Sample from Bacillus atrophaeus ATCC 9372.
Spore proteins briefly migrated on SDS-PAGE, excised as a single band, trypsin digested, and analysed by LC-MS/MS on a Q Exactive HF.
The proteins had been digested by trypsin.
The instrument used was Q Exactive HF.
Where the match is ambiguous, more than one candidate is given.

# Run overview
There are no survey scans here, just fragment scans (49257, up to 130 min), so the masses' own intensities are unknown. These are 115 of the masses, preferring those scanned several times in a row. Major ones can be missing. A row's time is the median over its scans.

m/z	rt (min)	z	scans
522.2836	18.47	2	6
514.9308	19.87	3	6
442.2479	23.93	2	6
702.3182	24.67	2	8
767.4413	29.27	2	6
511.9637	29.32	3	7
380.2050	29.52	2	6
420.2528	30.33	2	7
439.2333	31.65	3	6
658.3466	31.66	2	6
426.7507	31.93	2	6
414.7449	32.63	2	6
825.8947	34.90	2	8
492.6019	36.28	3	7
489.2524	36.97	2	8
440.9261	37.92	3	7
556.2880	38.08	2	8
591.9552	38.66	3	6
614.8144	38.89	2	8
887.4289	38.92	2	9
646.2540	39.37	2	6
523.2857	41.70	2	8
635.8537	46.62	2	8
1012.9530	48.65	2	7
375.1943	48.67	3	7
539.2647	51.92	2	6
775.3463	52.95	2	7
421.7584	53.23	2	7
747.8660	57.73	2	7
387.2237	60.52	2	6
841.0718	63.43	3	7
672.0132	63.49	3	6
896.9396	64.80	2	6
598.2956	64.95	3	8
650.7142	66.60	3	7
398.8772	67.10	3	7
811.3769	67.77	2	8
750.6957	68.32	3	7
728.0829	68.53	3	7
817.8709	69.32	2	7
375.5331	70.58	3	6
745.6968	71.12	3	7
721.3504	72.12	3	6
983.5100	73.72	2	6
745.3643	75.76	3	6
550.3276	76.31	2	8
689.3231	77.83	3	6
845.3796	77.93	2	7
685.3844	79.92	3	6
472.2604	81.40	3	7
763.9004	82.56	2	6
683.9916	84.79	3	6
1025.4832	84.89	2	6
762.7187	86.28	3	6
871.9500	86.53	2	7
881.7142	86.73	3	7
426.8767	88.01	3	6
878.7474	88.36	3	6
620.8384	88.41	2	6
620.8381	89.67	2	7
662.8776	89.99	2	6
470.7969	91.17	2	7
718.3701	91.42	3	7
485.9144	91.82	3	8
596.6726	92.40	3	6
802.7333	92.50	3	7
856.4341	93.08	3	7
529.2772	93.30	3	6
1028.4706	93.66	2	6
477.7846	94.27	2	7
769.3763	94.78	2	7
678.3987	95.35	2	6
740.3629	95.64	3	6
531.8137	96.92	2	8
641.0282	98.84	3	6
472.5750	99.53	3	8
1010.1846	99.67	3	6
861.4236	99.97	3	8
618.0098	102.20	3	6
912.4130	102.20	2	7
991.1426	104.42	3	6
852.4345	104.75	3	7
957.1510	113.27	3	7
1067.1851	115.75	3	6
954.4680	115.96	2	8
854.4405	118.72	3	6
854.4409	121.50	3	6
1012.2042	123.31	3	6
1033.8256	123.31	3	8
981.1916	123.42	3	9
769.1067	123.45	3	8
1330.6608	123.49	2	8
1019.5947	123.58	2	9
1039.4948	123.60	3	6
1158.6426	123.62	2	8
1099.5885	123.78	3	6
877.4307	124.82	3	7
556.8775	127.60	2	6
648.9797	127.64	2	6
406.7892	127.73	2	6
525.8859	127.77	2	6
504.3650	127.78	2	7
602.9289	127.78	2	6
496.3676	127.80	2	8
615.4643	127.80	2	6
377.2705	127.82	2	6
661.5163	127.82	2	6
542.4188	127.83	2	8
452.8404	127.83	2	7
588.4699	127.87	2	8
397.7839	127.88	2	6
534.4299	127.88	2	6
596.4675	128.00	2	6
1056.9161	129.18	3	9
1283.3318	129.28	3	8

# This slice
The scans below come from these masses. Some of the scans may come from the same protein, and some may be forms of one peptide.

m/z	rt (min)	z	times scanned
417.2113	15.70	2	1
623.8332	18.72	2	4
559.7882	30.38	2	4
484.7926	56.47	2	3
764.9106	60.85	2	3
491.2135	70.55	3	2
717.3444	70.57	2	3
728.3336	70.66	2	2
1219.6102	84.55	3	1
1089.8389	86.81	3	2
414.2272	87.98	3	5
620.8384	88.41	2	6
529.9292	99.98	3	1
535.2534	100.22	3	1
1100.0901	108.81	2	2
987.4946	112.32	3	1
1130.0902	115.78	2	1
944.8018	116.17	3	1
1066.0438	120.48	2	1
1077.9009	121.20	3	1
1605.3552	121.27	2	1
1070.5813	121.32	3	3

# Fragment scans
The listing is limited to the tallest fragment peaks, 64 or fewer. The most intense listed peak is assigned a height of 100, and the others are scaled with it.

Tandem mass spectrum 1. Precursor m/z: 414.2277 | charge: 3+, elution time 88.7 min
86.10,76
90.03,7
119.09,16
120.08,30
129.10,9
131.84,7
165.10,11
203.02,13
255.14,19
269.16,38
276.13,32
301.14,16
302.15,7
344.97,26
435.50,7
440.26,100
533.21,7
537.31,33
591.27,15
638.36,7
Sequence: FQLSDIPPAPR
Reliability: very likely
Peaks accounted for:
  86.10 imm. L/I
  120.08 imm. F
  255.14 y2-NH3
  269.16 y5(2+)
  276.13 b2
  440.26 y4
  537.31 y5
  591.27 b5

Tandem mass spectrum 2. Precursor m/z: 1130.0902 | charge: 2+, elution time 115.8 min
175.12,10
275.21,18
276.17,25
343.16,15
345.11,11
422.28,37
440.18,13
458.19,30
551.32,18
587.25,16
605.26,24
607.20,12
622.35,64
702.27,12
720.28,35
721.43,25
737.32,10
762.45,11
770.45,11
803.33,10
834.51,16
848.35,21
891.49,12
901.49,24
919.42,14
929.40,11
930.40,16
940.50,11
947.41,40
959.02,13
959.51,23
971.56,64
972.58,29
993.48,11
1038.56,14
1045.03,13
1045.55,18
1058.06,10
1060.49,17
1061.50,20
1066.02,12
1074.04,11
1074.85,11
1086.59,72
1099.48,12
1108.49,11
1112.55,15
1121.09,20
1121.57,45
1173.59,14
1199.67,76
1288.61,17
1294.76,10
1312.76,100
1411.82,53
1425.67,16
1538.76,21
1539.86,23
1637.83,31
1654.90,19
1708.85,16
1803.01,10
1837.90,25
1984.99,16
Sequence: LGGDDFDQVIIDHLVAEFKK
Reliability: near certain
Peaks accounted for:
  275.21 y2
  276.17 int. FK
  343.16 b4
  345.11 int. GGDD
  422.28 y3
  440.18 b5-H2O
  458.19 b5
  551.32 y4
  587.25 b6-H2O
  605.26 b6
  622.35 y5
  702.27 b7-H2O
  720.28 b7
  721.43 y6
  770.45 y13(2+)
  834.51 y7
  848.35 b8
  901.49 y15(2+)
  929.40 b9-H2O
  930.40 b9-NH3
  947.41 b9
  959.02 y16(2+)
  959.51 y16(2+) 13C
  971.56 y8
  1045.03 y18(2+)
  1060.49 b10
  1061.50 b10 13C
  1086.59 y9
  1121.09 parent-H2O(2+)
  1121.57 parent-NH3(2+)
  1173.59 b11
  1199.67 y10
  1288.61 b12
  1294.76 y11-H2O
  1312.76 y11
  1411.82 y12
  1425.67 b13
  1538.76 b14
  1539.86 y13
  1637.83 b15
  1654.90 y14
  1708.85 b16
  1837.90 b17
  1984.99 b18

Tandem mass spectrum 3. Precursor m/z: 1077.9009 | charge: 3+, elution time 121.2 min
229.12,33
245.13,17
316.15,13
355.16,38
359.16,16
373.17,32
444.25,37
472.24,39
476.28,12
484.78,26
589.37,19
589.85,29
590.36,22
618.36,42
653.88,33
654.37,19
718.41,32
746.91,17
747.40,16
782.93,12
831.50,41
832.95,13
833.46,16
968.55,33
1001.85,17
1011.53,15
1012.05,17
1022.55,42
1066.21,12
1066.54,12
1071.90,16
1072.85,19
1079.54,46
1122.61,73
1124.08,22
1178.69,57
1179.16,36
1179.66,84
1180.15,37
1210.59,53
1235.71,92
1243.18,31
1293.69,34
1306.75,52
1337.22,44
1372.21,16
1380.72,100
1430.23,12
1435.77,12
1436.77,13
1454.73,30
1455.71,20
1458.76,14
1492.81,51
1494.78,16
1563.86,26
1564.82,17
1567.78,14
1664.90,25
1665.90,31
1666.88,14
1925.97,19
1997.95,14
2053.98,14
Sequence: unassigned

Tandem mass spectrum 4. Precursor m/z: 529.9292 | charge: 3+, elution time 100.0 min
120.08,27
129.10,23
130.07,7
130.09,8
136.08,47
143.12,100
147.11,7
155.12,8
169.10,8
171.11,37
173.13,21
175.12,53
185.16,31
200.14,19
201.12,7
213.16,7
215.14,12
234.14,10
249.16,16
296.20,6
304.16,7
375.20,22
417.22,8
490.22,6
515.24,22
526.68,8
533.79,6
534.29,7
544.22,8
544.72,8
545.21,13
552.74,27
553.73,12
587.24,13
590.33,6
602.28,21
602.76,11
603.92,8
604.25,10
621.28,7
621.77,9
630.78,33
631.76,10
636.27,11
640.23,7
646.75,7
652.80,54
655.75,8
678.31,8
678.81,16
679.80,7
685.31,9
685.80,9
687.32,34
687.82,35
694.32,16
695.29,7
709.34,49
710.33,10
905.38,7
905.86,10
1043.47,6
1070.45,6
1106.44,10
Sequence: AVITVPAYFNDAER with a sodium ion in place of a proton (+21.982 Da); the site is not settled
Reliability: very likely
Peaks accounted for:
  120.08 imm. F
  136.08 imm. Y
  143.12 a2
  169.10 int. PA
  171.11 b2
  173.13 int. TV-CO
  175.12 y1
  185.16 int. VI-CO
  201.12 int. TV
  213.16 int. VI
  215.14 int. IT
  304.16 y2
  375.20 y3
  544.22 y9-NH3(2+)
  544.72 y9-NH3(2+) 13C
  552.74 y9(2+)
  602.28 y10(2+)
  652.80 y11(2+)
  709.34 y12(2+)

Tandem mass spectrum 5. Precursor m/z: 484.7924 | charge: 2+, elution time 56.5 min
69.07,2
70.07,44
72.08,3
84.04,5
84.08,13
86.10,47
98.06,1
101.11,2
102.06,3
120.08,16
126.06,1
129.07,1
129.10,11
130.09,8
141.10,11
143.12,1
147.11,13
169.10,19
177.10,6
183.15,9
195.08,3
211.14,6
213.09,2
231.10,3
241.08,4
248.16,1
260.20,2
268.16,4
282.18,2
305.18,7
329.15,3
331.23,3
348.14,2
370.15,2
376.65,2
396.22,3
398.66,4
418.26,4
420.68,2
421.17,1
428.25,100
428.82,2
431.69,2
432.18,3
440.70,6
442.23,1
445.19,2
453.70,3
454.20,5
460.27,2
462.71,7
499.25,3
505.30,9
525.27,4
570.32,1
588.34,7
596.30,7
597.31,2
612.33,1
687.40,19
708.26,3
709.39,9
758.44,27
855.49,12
Sequence: IPAVQEAIK
Reliability: near certain
Peaks accounted for:
  70.07 imm. P
  72.08 imm. V
  84.04 imm. E-H2O
  84.08 imm. K-NH3
  86.10 imm. L/I
  101.11 imm. K
  102.06 imm. E
  129.10 y1-H2O
  130.09 y1-NH3
  141.10 int. PA-CO
  147.11 y1
  169.10 int. PA
  183.15 a2
  211.14 b2
  260.20 y2
  268.16 int. PAV
  282.18 b3
  329.15 int. QEA
  331.23 y3
  396.22 int. PAVQ
  428.25 y8(2+)
  442.23 int. QEAI
  460.27 y4
  525.27 int. PAVQE
  570.32 y5-H2O
  588.34 y5
  596.30 int. PAVQEA
  687.40 y6
  709.39 b7
  758.44 y7
  855.49 y8

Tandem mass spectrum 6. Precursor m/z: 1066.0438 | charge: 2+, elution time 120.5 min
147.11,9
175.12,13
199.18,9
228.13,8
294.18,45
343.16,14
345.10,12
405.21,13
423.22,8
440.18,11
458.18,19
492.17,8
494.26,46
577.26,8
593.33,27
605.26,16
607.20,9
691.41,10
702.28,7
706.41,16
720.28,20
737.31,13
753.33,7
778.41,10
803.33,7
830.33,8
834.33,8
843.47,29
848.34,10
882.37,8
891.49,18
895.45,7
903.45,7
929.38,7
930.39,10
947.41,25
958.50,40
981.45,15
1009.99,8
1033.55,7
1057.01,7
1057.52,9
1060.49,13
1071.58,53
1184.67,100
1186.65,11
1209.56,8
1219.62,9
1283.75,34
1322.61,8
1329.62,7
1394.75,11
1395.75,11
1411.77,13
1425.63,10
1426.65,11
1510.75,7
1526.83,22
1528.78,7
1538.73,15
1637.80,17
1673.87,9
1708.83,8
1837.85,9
Relative to scan 2, this peptide measures about 128.09 Da lighter. Shared peaks include that scan's b5, b6, b7, b8, b9, b10, b15 and b16. Shifted by that mass: that scan's y2 to 147.11 (y1 here), y3 to 294.18 (y2 here), y4 to 423.22 (y3 here), y5 to 494.26 (y4 here), y6 to 593.33 (y5 here).
Sequence: LGGDDFDQVIIDHLVAEFK
Reliability: near certain
Peaks accounted for:
  147.11 y1
  228.13 b3
  294.18 y2
  343.16 b4
  345.10 int. GGDD
  405.21 y3-H2O
  423.22 y3
  440.18 b5-H2O
  458.18 b5
  494.26 y4
  577.26 a6
  593.33 y5
  605.26 b6
  702.28 b7-H2O
  706.41 y6
  720.28 b7
  830.33 b8-H2O
  843.47 y7
  848.34 b8
  929.38 b9-H2O
  930.39 b9-NH3
  947.41 b9
  958.50 y8
  1057.52 parent-NH3(2+)
  1060.49 b10
  1071.58 y9
  1184.67 y10
  1283.75 y11
  1394.75 y12-NH3
  1395.75 y12-NH3 13C
  1411.77 y12
  1510.75 a14
  1526.83 y13
  1538.73 b14
  1637.80 b15
  1673.87 y14
  1708.83 b16

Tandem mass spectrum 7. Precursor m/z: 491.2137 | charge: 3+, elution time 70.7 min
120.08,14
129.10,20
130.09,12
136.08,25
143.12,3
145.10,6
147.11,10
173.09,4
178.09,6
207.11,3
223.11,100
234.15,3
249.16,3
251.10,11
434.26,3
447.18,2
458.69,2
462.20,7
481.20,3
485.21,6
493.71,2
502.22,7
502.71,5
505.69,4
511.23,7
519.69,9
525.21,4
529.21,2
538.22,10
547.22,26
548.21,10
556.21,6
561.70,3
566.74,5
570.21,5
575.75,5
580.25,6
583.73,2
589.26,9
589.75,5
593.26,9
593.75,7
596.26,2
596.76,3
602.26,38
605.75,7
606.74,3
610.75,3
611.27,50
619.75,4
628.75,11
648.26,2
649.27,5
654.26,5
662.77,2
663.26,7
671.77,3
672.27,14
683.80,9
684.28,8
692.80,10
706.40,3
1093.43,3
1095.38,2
Sequence: SYAESYLGETVSK + a calcium ion in place of two protons (+37.947 Da) (site open)
Reliability: very likely
Peaks accounted for:
  129.10 y1-H2O
  130.09 y1-NH3
  136.08 imm. Y
  147.11 y1
  223.11 a2
  234.15 y2
  251.10 b2
  434.26 y4
  462.20 y12(3+)
  485.21 parent-H2O(3+)
  502.22 y9-H2O(2+)
  502.71 y9-NH3(2+)
  511.23 y9(2+)
  538.22 b5
  566.74 y10-H2O(2+)
  575.75 y10(2+)
  602.26 y11-H2O(2+)
  611.27 y11(2+)
  683.80 y12-H2O(2+)
  684.28 y12-NH3(2+)
  692.80 y12(2+)

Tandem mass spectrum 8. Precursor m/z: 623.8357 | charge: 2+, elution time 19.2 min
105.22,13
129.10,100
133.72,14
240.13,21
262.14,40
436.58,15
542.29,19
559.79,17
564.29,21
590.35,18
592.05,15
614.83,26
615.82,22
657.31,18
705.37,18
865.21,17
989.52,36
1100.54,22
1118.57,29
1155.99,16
Sequence: KENGIDLSKDK
Reliability: near certain
Peaks accounted for:
  129.10 y1-H2O
  240.13 b2-H2O
  262.14 y2
  542.29 b5
  559.79 y10(2+)
  590.35 y5
  614.83 parent-H2O(2+)
  657.31 b6
  705.37 y6
  989.52 y9
  1100.54 b10
  1118.57 y10

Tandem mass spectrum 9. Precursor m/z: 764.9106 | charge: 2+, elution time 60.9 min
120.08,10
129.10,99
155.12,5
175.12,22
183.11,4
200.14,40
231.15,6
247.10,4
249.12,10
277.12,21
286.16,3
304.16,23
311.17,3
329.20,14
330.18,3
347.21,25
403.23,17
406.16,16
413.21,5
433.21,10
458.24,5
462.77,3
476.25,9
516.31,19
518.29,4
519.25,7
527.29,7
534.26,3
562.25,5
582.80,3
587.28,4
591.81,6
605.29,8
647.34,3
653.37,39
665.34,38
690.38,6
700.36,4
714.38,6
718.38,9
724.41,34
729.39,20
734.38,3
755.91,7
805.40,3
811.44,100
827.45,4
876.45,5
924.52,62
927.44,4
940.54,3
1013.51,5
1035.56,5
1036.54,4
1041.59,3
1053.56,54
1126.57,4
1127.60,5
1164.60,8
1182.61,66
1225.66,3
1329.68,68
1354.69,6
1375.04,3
Sequence: AKFEELSAHLVER
Reliability: near certain
Peaks accounted for:
  120.08 imm. F
  175.12 y1
  183.11 b2-NH3
  200.14 b2
  249.12 int. FE-CO
  277.12 int. FE
  304.16 y2
  329.20 b3-H2O
  330.18 b3-NH3
  347.21 b3
  403.23 y3
  406.16 int. FEE
  458.24 b4-H2O
  462.77 y8(2+)
  476.25 b4
  516.31 y4
  518.29 y9-H2O(2+)
  519.25 int. FEEL
  527.29 y9(2+)
  534.26 int. KFEE
  582.80 y10-H2O(2+)
  587.28 b5-H2O
  591.81 y10(2+)
  605.29 b5
  653.37 y5
  665.34 y11(2+)
  690.38 a6
  700.36 b6-H2O
  718.38 b6
  724.41 y6
  729.39 y12(2+)
  755.91 parent-H2O(2+)
  805.40 b7
  811.44 y7
  876.45 b8
  924.52 y8
  1013.51 b9
  1035.56 y9-H2O
  1036.54 y9-NH3
  1053.56 y9
  1126.57 b10
  1164.60 y10-H2O
  1182.61 y10
  1225.66 b11
  1329.68 y11
  1354.69 b12

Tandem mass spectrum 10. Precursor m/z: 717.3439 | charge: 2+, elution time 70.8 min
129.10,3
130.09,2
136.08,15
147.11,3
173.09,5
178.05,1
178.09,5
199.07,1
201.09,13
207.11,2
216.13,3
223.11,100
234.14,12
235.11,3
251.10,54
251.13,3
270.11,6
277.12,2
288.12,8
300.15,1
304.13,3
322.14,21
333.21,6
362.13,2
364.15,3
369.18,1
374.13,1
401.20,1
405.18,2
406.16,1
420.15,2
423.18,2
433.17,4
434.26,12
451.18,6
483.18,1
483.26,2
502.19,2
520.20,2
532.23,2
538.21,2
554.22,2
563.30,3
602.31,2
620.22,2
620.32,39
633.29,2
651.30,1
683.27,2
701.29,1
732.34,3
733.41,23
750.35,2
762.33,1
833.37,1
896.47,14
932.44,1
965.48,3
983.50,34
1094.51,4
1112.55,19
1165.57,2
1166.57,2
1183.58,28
Relative to scan 7, this peptide measures about 37.95 Da lighter. Recurring here: scan 7's b2, b5, y1, y2 and y4.
Sequence: SYAESYLGETVSK
Reliability: near certain
Peaks accounted for:
  129.10 y1-H2O
  130.09 y1-NH3
  136.08 imm. Y
  147.11 y1
  173.09 int. AE-CO
  201.09 int. AE
  207.11 int. YA-CO
  216.13 y2-H2O
  223.11 a2
  234.14 y2
  235.11 int. YA
  251.10 b2
  270.11 int. AES-H2O
  288.12 int. AES
  304.13 b3-H2O
  322.14 b3
  333.21 y3
  364.15 int. YAE
  401.20 int. LGET
  423.18 a4
  433.17 b4-H2O
  434.26 y4
  451.18 b4
  520.20 b5-H2O
  538.21 b5
  563.30 y5
  602.31 y6-H2O
  620.32 y6
  683.27 b6-H2O
  733.41 y7
  896.47 y8
  983.50 y9
  1112.55 y10
  1165.57 y11-H2O
  1166.57 y11-H2O 13C
  1183.58 y11

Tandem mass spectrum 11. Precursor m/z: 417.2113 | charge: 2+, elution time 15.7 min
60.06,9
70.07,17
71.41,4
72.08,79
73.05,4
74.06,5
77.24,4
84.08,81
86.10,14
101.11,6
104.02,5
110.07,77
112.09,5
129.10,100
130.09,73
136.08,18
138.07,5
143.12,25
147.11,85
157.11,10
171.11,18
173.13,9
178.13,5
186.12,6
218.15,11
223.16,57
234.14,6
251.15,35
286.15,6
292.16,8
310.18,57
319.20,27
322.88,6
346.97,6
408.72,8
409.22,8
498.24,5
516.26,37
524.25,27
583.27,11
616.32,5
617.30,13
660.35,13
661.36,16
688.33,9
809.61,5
Sequence: HIGTDYK
Reliability: near certain
Peaks accounted for:
  74.06 imm. T
  84.08 imm. K-NH3
  86.10 imm. L/I
  101.11 imm. K
  110.07 imm. H
  129.10 y1-H2O
  130.09 y1-NH3
  136.08 imm. Y
  143.12 int. IG-CO
  147.11 y1
  171.11 int. IG
  223.16 a2
  251.15 b2
  292.16 y2-H2O
  310.18 y2
  409.22 b4
  524.25 b5
  583.27 y5

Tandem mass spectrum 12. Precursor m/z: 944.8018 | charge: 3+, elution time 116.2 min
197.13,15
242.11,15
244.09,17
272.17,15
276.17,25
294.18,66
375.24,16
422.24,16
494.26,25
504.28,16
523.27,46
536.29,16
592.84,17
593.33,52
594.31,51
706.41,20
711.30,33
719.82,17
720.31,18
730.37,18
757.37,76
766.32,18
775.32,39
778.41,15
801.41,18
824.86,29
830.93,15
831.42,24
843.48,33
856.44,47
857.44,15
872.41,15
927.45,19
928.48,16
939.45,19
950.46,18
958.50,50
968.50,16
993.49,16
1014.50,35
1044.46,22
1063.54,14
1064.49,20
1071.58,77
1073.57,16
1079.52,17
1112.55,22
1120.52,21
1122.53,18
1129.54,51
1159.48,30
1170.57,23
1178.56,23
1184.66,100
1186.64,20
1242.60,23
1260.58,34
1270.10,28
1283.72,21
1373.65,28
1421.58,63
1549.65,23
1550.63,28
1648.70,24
Compared with scan 6, the neutral mass is about 701.31 Da heavier. The peaks in common include scan 6's y2, y4, y5, y6, y7, y8, y9 and y10. Shifted by that mass: scan 6's b4 to 1044.46 (b11 here), b5 to 1159.48 (b12 here), b7 to 1421.58 (b14 here), b8 to 1549.65 (b15 here), b9 to 1648.70 (b16 here).
Sequence: STAGDNRLGGDDFDQVIIDHLVAEFK
Reliability: near certain
Peaks accounted for:
  242.11 b3-H2O
  244.09 int. DQ
  276.17 y2-H2O
  294.18 y2
  422.24 y7(2+)
  494.26 y4
  536.29 y9(2+)
  592.84 y10(2+)
  593.33 y5
  706.41 y6
  711.30 b14(2+)
  766.32 b15-H2O(2+)
  775.32 b15(2+)
  824.86 b16(2+)
  843.48 y7
  872.41 b9
  958.50 y8
  1044.46 b11
  1071.58 y9
  1120.52 b21(2+)
  1159.48 b12
  1184.66 y10
  1270.10 b24(2+)
  1283.72 y11
  1421.58 b14
  1549.65 b15
  1648.70 b16

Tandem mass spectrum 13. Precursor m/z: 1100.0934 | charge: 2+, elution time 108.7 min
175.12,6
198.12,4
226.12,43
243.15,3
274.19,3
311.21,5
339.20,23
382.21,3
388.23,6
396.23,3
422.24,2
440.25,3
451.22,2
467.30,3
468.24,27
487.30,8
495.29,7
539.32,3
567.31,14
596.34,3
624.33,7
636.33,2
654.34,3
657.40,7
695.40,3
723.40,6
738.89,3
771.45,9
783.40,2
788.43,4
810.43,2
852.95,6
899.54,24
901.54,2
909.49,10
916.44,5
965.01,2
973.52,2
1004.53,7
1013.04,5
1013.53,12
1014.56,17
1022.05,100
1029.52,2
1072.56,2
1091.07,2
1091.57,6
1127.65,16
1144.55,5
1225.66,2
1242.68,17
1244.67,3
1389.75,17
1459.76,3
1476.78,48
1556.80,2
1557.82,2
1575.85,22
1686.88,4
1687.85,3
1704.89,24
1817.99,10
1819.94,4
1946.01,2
Sequence: GVPQIEVSFDIDKNGIVNVR
Reliability: near certain
Peaks accounted for:
  175.12 y1
  198.12 int. PQ-CO
  226.12 int. PQ
  243.15 int. KN
  274.19 y2
  339.20 int. PQI
  382.21 b4
  388.23 y3
  467.30 a5
  468.24 int. PQIE
  487.30 y4
  495.29 b5
  567.31 int. PQIEV
  624.33 b6
  654.34 int. PQIEVS
  657.40 y6
  695.40 a7
  723.40 b7
  738.89 y13(2+)
  771.45 y7
  788.43 y14(2+)
  810.43 b8
  852.95 y15(2+)
  899.54 y8
  909.49 y16(2+)
  965.01 y17-NH3(2+)
  973.52 y17(2+)
  1013.04 b19(2+)
  1013.53 y18-NH3(2+)
  1014.56 y9
  1022.05 y18(2+)
  1091.57 parent-NH3(2+)
  1127.65 y10
  1225.66 y11-NH3
  1242.68 y11
  1389.75 y12
  1459.76 y13-NH3
  1476.78 y13
  1575.85 y14
  1686.88 y15-H2O
  1687.85 y15-NH3
  1704.89 y15

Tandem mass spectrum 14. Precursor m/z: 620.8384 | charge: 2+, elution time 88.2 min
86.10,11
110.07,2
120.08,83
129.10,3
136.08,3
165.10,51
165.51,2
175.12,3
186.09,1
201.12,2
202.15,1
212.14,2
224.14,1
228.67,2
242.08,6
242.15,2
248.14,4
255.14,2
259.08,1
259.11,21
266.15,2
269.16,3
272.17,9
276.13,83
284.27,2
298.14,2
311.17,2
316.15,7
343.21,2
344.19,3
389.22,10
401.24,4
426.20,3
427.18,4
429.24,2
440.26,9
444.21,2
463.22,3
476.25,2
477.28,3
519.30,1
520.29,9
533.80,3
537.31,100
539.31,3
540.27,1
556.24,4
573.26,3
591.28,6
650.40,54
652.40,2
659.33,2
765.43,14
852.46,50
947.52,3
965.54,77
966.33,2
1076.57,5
The same neutral mass as scan 1, in a different charge state. Shared peaks include scan 1's b2, b5, y4, y5 and y5(2+).
Sequence: FQLSDIPPAPR
Reliability: near certain
Peaks accounted for:
  86.10 imm. L/I
  120.08 imm. F
  175.12 y1
  201.12 int. LS
  242.15 int. QL
  248.14 a2
  255.14 y2-NH3
  259.11 b2-NH3
  266.15 int. PPA
  269.16 y5(2+)
  272.17 y2
  276.13 b2
  298.14 int. LSD-H2O
  316.15 int. LSD
  343.21 y3
  389.22 b3
  429.24 int. LSDI
  440.26 y4
  444.21 int. QLSD
  476.25 b4
  520.29 y5-NH3
  537.31 y5
  573.26 b5-H2O
  591.28 b5
  650.40 y6
  765.43 y7
  852.46 y8
  947.52 y9-H2O
  965.54 y9
  1076.57 y10-NH3

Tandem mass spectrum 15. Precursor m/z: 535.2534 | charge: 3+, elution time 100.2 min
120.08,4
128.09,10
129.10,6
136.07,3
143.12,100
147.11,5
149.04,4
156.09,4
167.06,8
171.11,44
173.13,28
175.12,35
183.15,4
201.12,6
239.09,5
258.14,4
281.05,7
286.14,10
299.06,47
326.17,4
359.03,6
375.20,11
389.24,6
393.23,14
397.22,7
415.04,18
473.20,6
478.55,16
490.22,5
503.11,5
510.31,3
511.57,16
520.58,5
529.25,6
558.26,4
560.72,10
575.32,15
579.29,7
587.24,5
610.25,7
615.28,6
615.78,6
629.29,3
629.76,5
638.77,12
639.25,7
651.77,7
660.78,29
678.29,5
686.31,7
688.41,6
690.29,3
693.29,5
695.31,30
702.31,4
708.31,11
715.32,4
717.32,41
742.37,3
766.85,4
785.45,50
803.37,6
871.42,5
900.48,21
Relative to scan 4, this peptide measures about 15.97 Da heavier. The peaks in common include scan 4's b2, y1 and y3. Moved by the same mass, divided by the ion's charge: scan 4's y9(2+) to 560.72, y10(2+) to 610.25, y11(2+) to 660.78, y12(2+) to 717.32.
Sequence: AVITVPAYFNDAER with a calcium ion in place of two protons (+37.947 Da) (unlocalised)
Reliability: very likely
Peaks accounted for:
  120.08 imm. F
  136.07 imm. Y
  143.12 a2
  171.11 b2
  175.12 y1
  375.20 y3
  478.55 y12(3+)
  511.57 y13(3+)
  529.25 parent-H2O(3+)
  560.72 y9(2+)
  610.25 y10(2+)
  651.77 y11-H2O(2+)
  660.78 y11(2+)
  708.31 y12-H2O(2+)
  717.32 y12(2+)
  766.85 y13(2+)

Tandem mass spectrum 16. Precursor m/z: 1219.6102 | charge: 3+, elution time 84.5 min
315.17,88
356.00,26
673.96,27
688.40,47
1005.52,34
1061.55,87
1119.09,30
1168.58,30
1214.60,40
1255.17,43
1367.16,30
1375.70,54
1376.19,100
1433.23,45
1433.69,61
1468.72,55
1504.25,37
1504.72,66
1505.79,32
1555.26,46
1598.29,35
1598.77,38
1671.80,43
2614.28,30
Sequence: SQVFSTAADNQTAVDIHVLQGERPMSADNKTLGR
Reliability: very likely
Peaks accounted for:
  315.17 b3
  688.40 y6
  1061.55 y19(2+)
  1119.09 y20(2+)
  1367.16 y25-NH3(2+)
  1375.70 y25(2+)
  1376.19 y25(2+) 13C
  1433.23 y26(2+)
  1468.72 y27(2+)
  1504.25 y28(2+)
  1598.29 y30(2+)
  1671.80 y31(2+)

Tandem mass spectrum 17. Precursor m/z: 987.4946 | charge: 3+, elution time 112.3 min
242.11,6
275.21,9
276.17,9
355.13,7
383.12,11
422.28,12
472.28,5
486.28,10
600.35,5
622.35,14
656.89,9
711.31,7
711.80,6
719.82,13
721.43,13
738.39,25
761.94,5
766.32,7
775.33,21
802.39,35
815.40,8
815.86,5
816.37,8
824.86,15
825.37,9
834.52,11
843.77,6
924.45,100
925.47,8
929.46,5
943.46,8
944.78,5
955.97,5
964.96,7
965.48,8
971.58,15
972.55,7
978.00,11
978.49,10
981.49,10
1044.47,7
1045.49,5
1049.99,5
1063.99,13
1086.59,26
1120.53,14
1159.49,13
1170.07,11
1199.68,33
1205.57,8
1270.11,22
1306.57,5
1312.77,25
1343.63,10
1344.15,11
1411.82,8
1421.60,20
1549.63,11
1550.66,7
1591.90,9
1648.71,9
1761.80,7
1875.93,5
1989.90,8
Compared with scan 12, the neutral mass is about 128.08 Da heavier. Shared peaks include scan 12's b14, b14(2+), b15, b15(2+), b16, b16(2+), b21(2+) and b24(2+). Shifted by that mass, divided by the ion's charge: that scan's y5 to 721.43 (y6 here), y7(2+) to 486.28 (y8(2+) here), y8 to 1086.59 (y9 here), y9 to 1199.68 (y10 here), y10 to 1312.77 (y11 here).
Sequence: STAGDNRLGGDDFDQVIIDHLVAEFKK
Reliability: near certain
Peaks accounted for:
  242.11 b3-H2O
  275.21 y2
  276.17 int. FK
  422.28 y3
  486.28 y8(2+)
  600.35 y10(2+)
  622.35 y5
  656.89 y11(2+)
  711.31 b14(2+)
  721.43 y6
  761.94 y13-NH3(2+)
  766.32 b15-H2O(2+)
  775.33 b15(2+)
  815.40 b8
  815.86 b16-H2O(2+)
  824.86 b16(2+)
  834.52 y7
  929.46 b10
  971.58 y8
  981.49 parent-H2O(3+)
  1044.47 b11
  1063.99 b20(2+)
  1086.59 y9
  1120.53 b21(2+)
  1159.49 b12
  1170.07 b22(2+)
  1199.68 y10
  1205.57 b23(2+)
  1270.11 b24(2+)
  1306.57 b13
  1312.77 y11
  1343.63 b25(2+)
  1411.82 y12
  1421.60 b14
  1549.63 b15
  1648.71 b16
  1761.80 b17
  1989.90 b19

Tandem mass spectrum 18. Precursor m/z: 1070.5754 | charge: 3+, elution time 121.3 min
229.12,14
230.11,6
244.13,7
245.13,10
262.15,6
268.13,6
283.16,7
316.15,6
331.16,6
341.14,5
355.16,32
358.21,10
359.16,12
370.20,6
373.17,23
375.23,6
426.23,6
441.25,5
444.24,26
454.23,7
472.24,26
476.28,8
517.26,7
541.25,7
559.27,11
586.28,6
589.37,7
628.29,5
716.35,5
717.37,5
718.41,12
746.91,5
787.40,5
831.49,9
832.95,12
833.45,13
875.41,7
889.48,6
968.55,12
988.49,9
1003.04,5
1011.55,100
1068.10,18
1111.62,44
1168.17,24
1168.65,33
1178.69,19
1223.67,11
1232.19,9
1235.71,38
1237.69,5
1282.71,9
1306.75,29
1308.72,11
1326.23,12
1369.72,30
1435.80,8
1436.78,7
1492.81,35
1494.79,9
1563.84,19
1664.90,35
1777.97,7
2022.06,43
Sequence: DLSGVSSTQISLPFITAGEAGPLHLELTLSR
Reliability: near certain
Peaks accounted for:
  229.12 b2
  230.11 int. TQ
  244.13 int. SGV
  245.13 int. PF
  262.15 y2
  316.15 b3
  331.16 int. SGVS
  355.16 b4-H2O
  358.21 y3-NH3
  359.16 int. TAGE
  373.17 b4
  375.23 y3
  444.24 a5
  454.23 b5-H2O
  472.24 b5
  476.28 y4
  559.27 b6
  589.37 y5
  628.29 b7-H2O
  718.41 y6
  746.91 y14(2+)
  831.49 y7
  832.95 y16(2+)
  833.45 y16(2+) 13C
  875.41 b9
  968.55 y8
  988.49 b10
  1003.04 y19-NH3(2+)
  1011.55 y19(2+)
  1068.10 y20(2+)
  1111.62 y21(2+)
  1178.69 y10
  1223.67 y23-NH3(2+)
  1232.19 y23(2+)
  1235.71 y11
  1282.71 y24(2+)
  1306.75 y12
  1326.23 y25(2+)
  1435.80 y13
  1492.81 y14
  1563.84 y15
  1664.90 y16
  1777.97 y17

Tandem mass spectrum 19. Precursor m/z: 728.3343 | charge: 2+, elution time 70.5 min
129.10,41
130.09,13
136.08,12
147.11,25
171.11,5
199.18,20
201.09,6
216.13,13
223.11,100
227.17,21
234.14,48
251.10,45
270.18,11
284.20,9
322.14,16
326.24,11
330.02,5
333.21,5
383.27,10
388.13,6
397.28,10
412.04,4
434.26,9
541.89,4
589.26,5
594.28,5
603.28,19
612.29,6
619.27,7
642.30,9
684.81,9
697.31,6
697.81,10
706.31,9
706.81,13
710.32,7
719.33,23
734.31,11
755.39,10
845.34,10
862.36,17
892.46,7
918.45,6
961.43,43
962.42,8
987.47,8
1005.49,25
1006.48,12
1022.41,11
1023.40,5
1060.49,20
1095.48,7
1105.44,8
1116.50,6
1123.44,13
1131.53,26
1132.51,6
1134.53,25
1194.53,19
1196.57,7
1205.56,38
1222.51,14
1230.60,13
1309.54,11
Relative to scan 10, this peptide measures about 21.98 Da heavier. Recurring here: that scan's b2, b3, y1, y2, y3 and y4. Shifted by that mass: that scan's y6 to 642.30, y7 to 755.39, y8 to 918.45, y9 to 1005.49, y10 to 1134.53.
Sequence: SYAESYLGETVSK with a sodium ion in place of a proton (+21.982 Da); the site is not settled
Reliability: very likely
Peaks accounted for:
  129.10 y1-H2O
  130.09 y1-NH3
  136.08 imm. Y
  147.11 y1
  171.11 int. LG
  201.09 int. AE
  216.13 y2-H2O
  223.11 a2
  234.14 y2
  251.10 b2
  322.14 b3
  333.21 y3
  434.26 y4
  594.28 y11-H2O(2+)
  603.28 y11(2+)
  642.30 y6
  684.81 y12(2+)
  719.33 parent-H2O(2+)
  755.39 y7
  918.45 y8
  987.47 y9-H2O
  1005.49 y9
  1022.41 b9
  1105.44 b10-H2O
  1123.44 b10
  1134.53 y10
  1194.53 a11
  1205.56 y11
  1222.51 b11
  1309.54 b12

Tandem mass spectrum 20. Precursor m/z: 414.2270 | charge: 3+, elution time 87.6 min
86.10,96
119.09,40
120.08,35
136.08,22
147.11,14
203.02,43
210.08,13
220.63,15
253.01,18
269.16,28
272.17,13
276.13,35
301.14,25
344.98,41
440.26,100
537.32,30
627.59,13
The same precursor as scan 1. Shared peaks include scan 1's b2, y4, y5 and y5(2+).
Sequence: FQLSDIPPAPR
Reliability: very likely
Peaks accounted for:
  86.10 imm. L/I
  120.08 imm. F
  220.63 y4(2+)
  269.16 y5(2+)
  272.17 y2
  276.13 b2
  440.26 y4
  537.32 y5

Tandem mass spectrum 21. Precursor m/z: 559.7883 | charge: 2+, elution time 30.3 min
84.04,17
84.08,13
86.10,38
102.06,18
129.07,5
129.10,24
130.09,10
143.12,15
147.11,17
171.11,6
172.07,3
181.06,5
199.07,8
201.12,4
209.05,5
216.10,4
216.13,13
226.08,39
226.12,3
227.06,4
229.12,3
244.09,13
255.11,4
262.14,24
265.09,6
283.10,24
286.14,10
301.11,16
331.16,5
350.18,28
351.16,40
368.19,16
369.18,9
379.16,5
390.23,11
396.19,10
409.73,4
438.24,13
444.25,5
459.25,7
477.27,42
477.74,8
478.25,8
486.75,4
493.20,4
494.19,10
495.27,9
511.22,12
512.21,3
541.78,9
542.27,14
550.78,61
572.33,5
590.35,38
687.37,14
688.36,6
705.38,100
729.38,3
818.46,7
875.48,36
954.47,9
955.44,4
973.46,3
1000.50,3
Compared with scan 8, this peptide measures about 128.09 Da lighter. Recurring here: that scan's y2, y5 and y6.
Sequence: ENGIDLSKDK
Reliability: near certain
Peaks accounted for:
  84.04 imm. E-H2O
  84.08 imm. K-NH3
  86.10 imm. L/I
  102.06 a1
  129.10 y1-H2O
  130.09 y1-NH3
  143.12 int. GI-CO
  147.11 y1
  171.11 int. GI
  172.07 int. NG
  201.12 int. LS
  216.10 a2
  216.13 int. SK
  226.08 b2-H2O
  227.06 b2-NH3
  229.12 int. ID
  244.09 b2
  262.14 y2
  283.10 b3-H2O
  286.14 int. GID
  301.11 b3
  331.16 int. SKD
  390.23 y3
  396.19 b4-H2O
  409.73 y7(2+)
  438.24 y8(2+)
  444.25 int. DLSK
  459.25 y4-H2O
  477.27 y4
  486.75 y9-NH3(2+)
  495.27 y9(2+)
  511.22 b5-H2O
  550.78 parent-H2O(2+)
  590.35 y5
  687.37 y6-H2O
  688.36 y6-NH3
  705.38 y6
  818.46 y7
  875.48 y8
  955.44 b9-NH3

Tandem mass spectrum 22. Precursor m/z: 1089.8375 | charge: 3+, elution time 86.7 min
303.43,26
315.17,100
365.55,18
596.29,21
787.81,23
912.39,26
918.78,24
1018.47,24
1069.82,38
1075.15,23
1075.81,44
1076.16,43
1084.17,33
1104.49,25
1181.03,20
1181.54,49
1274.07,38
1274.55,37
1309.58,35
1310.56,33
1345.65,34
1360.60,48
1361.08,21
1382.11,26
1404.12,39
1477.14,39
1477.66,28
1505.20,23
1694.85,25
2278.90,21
Sequence: SQVFSTAADNQTAVDIHVLQGERPMSADNK with a calcium ion in place of two protons (+37.947 Da) (unlocalised)
Reliability: toss-up
Peaks accounted for:
  315.17 b3
  912.39 b17(2+)
  1018.47 b19(2+)
  1084.17 parent-NH3(3+)
  1104.49 y10
  1181.03 y21(2+)
  1181.54 y21(2+) 13C
  1274.07 y23(2+)
  1309.58 y24(2+)
  1345.65 y12
  1477.14 y27(2+)
  1694.85 y15

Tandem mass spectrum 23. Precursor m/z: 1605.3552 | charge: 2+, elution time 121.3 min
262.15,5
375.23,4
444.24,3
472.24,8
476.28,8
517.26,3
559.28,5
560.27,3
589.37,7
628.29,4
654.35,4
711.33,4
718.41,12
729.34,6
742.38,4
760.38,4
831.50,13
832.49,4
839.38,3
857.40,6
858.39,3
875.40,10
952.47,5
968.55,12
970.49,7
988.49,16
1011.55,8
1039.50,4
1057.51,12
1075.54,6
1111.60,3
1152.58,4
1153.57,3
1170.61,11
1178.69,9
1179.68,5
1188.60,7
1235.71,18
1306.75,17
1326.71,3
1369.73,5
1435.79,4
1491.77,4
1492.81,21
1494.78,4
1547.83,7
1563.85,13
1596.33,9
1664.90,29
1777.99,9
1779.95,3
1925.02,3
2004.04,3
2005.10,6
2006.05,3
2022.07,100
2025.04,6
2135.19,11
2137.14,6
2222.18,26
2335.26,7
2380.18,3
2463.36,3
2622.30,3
Same neutral mass as scan 18, in a different charge state and at about the same time. Recurring here: scan 18's y12, y13, y14, y15, y16, y17, y19(2+) and y21(2+).
Sequence: DLSGVSSTQISLPFITAGEAGPLHLELTLSR
Reliability: near certain
Peaks accounted for:
  262.15 y2
  375.23 y3
  444.24 a5
  472.24 b5
  476.28 y4
  559.28 b6
  589.37 y5
  628.29 b7-H2O
  718.41 y6
  729.34 b8-H2O
  831.50 y7
  857.40 b9-H2O
  858.39 b9-NH3
  875.40 b9
  968.55 y8
  970.49 b10-H2O
  988.49 b10
  1011.55 y19(2+)
  1057.51 b11-H2O
  1075.54 b11
  1111.60 y21(2+)
  1170.61 b12-H2O
  1178.69 y10
  1188.60 b12
  1235.71 y11
  1306.75 y12
  1369.73 y26(2+)
  1435.79 y13
  1492.81 y14
  1547.83 y30(2+)
  1563.85 y15
  1596.33 parent-H2O(2+)
  1664.90 y16
  1777.99 y17
  1925.02 y18
  2005.10 y19-NH3
  2022.07 y19
  2135.19 y20
  2222.18 y21
  2335.26 y22
  2463.36 y23

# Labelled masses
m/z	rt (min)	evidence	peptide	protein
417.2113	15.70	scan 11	HIGTDYK	dnaK
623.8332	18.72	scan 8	KENGIDLSKDK	dnaK
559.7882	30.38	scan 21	ENGIDLSKDK	dnaK
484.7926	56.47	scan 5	IPAVQEAIK	dnaK
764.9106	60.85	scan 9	AKFEELSAHLVER	dnaK
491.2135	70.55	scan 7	SYAESYLGETVSK, carrying a calcium ion in place of two protons (+37.947 Da) at an undetermined site	dnaK
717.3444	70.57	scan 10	SYAESYLGETVSK	dnaK
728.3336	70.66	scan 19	SYAESYLGETVSK with a sodium ion in place of a proton (+21.982 Da); the site is not settled	dnaK
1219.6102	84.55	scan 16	SQVFSTAADNQTAVDIHVLQGERPMSADNKTLGR	dnaK
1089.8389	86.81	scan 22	SQVFSTAADNQTAVDIHVLQGERPMSADNK with a calcium ion in place of two protons (+37.947 Da) (unlocalised) (only a guess)	dnaK, if the peptide is right
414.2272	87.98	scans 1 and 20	FQLSDIPPAPR	dnaK
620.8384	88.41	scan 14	FQLSDIPPAPR	dnaK
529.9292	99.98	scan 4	AVITVPAYFNDAER with a sodium ion in place of a proton (+21.982 Da); the site is not settled	dnaK
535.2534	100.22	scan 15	AVITVPAYFNDAER, carrying a calcium ion in place of two protons (+37.947 Da) at an undetermined site	dnaK
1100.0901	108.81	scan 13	GVPQIEVSFDIDKNGIVNVR	dnaK
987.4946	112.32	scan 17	STAGDNRLGGDDFDQVIIDHLVAEFKK	dnaK
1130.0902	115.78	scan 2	LGGDDFDQVIIDHLVAEFKK	dnaK
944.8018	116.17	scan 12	STAGDNRLGGDDFDQVIIDHLVAEFK	dnaK
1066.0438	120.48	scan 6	LGGDDFDQVIIDHLVAEFK	dnaK
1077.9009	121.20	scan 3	not assigned	-
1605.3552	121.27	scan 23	DLSGVSSTQISLPFITAGEAGPLHLELTLSR	dnaK
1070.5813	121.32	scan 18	DLSGVSSTQISLPFITAGEAGPLHLELTLSR	dnaK

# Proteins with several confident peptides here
- Scans 1, 2, 4, 5, 6, 7, 8, 9, 10, 11, 12, 13, 14, 15, 16, 17, 18, 19, 20, 21 and 23: 15 peptides of Chaperone protein DnaK (dnaK, A0ABN3ZBE7). These scans cover residues 70-76, 99-125, 190-226, 242-285, 316-324 and 393-457 of its 613 residues. Scan 22 may belong here too.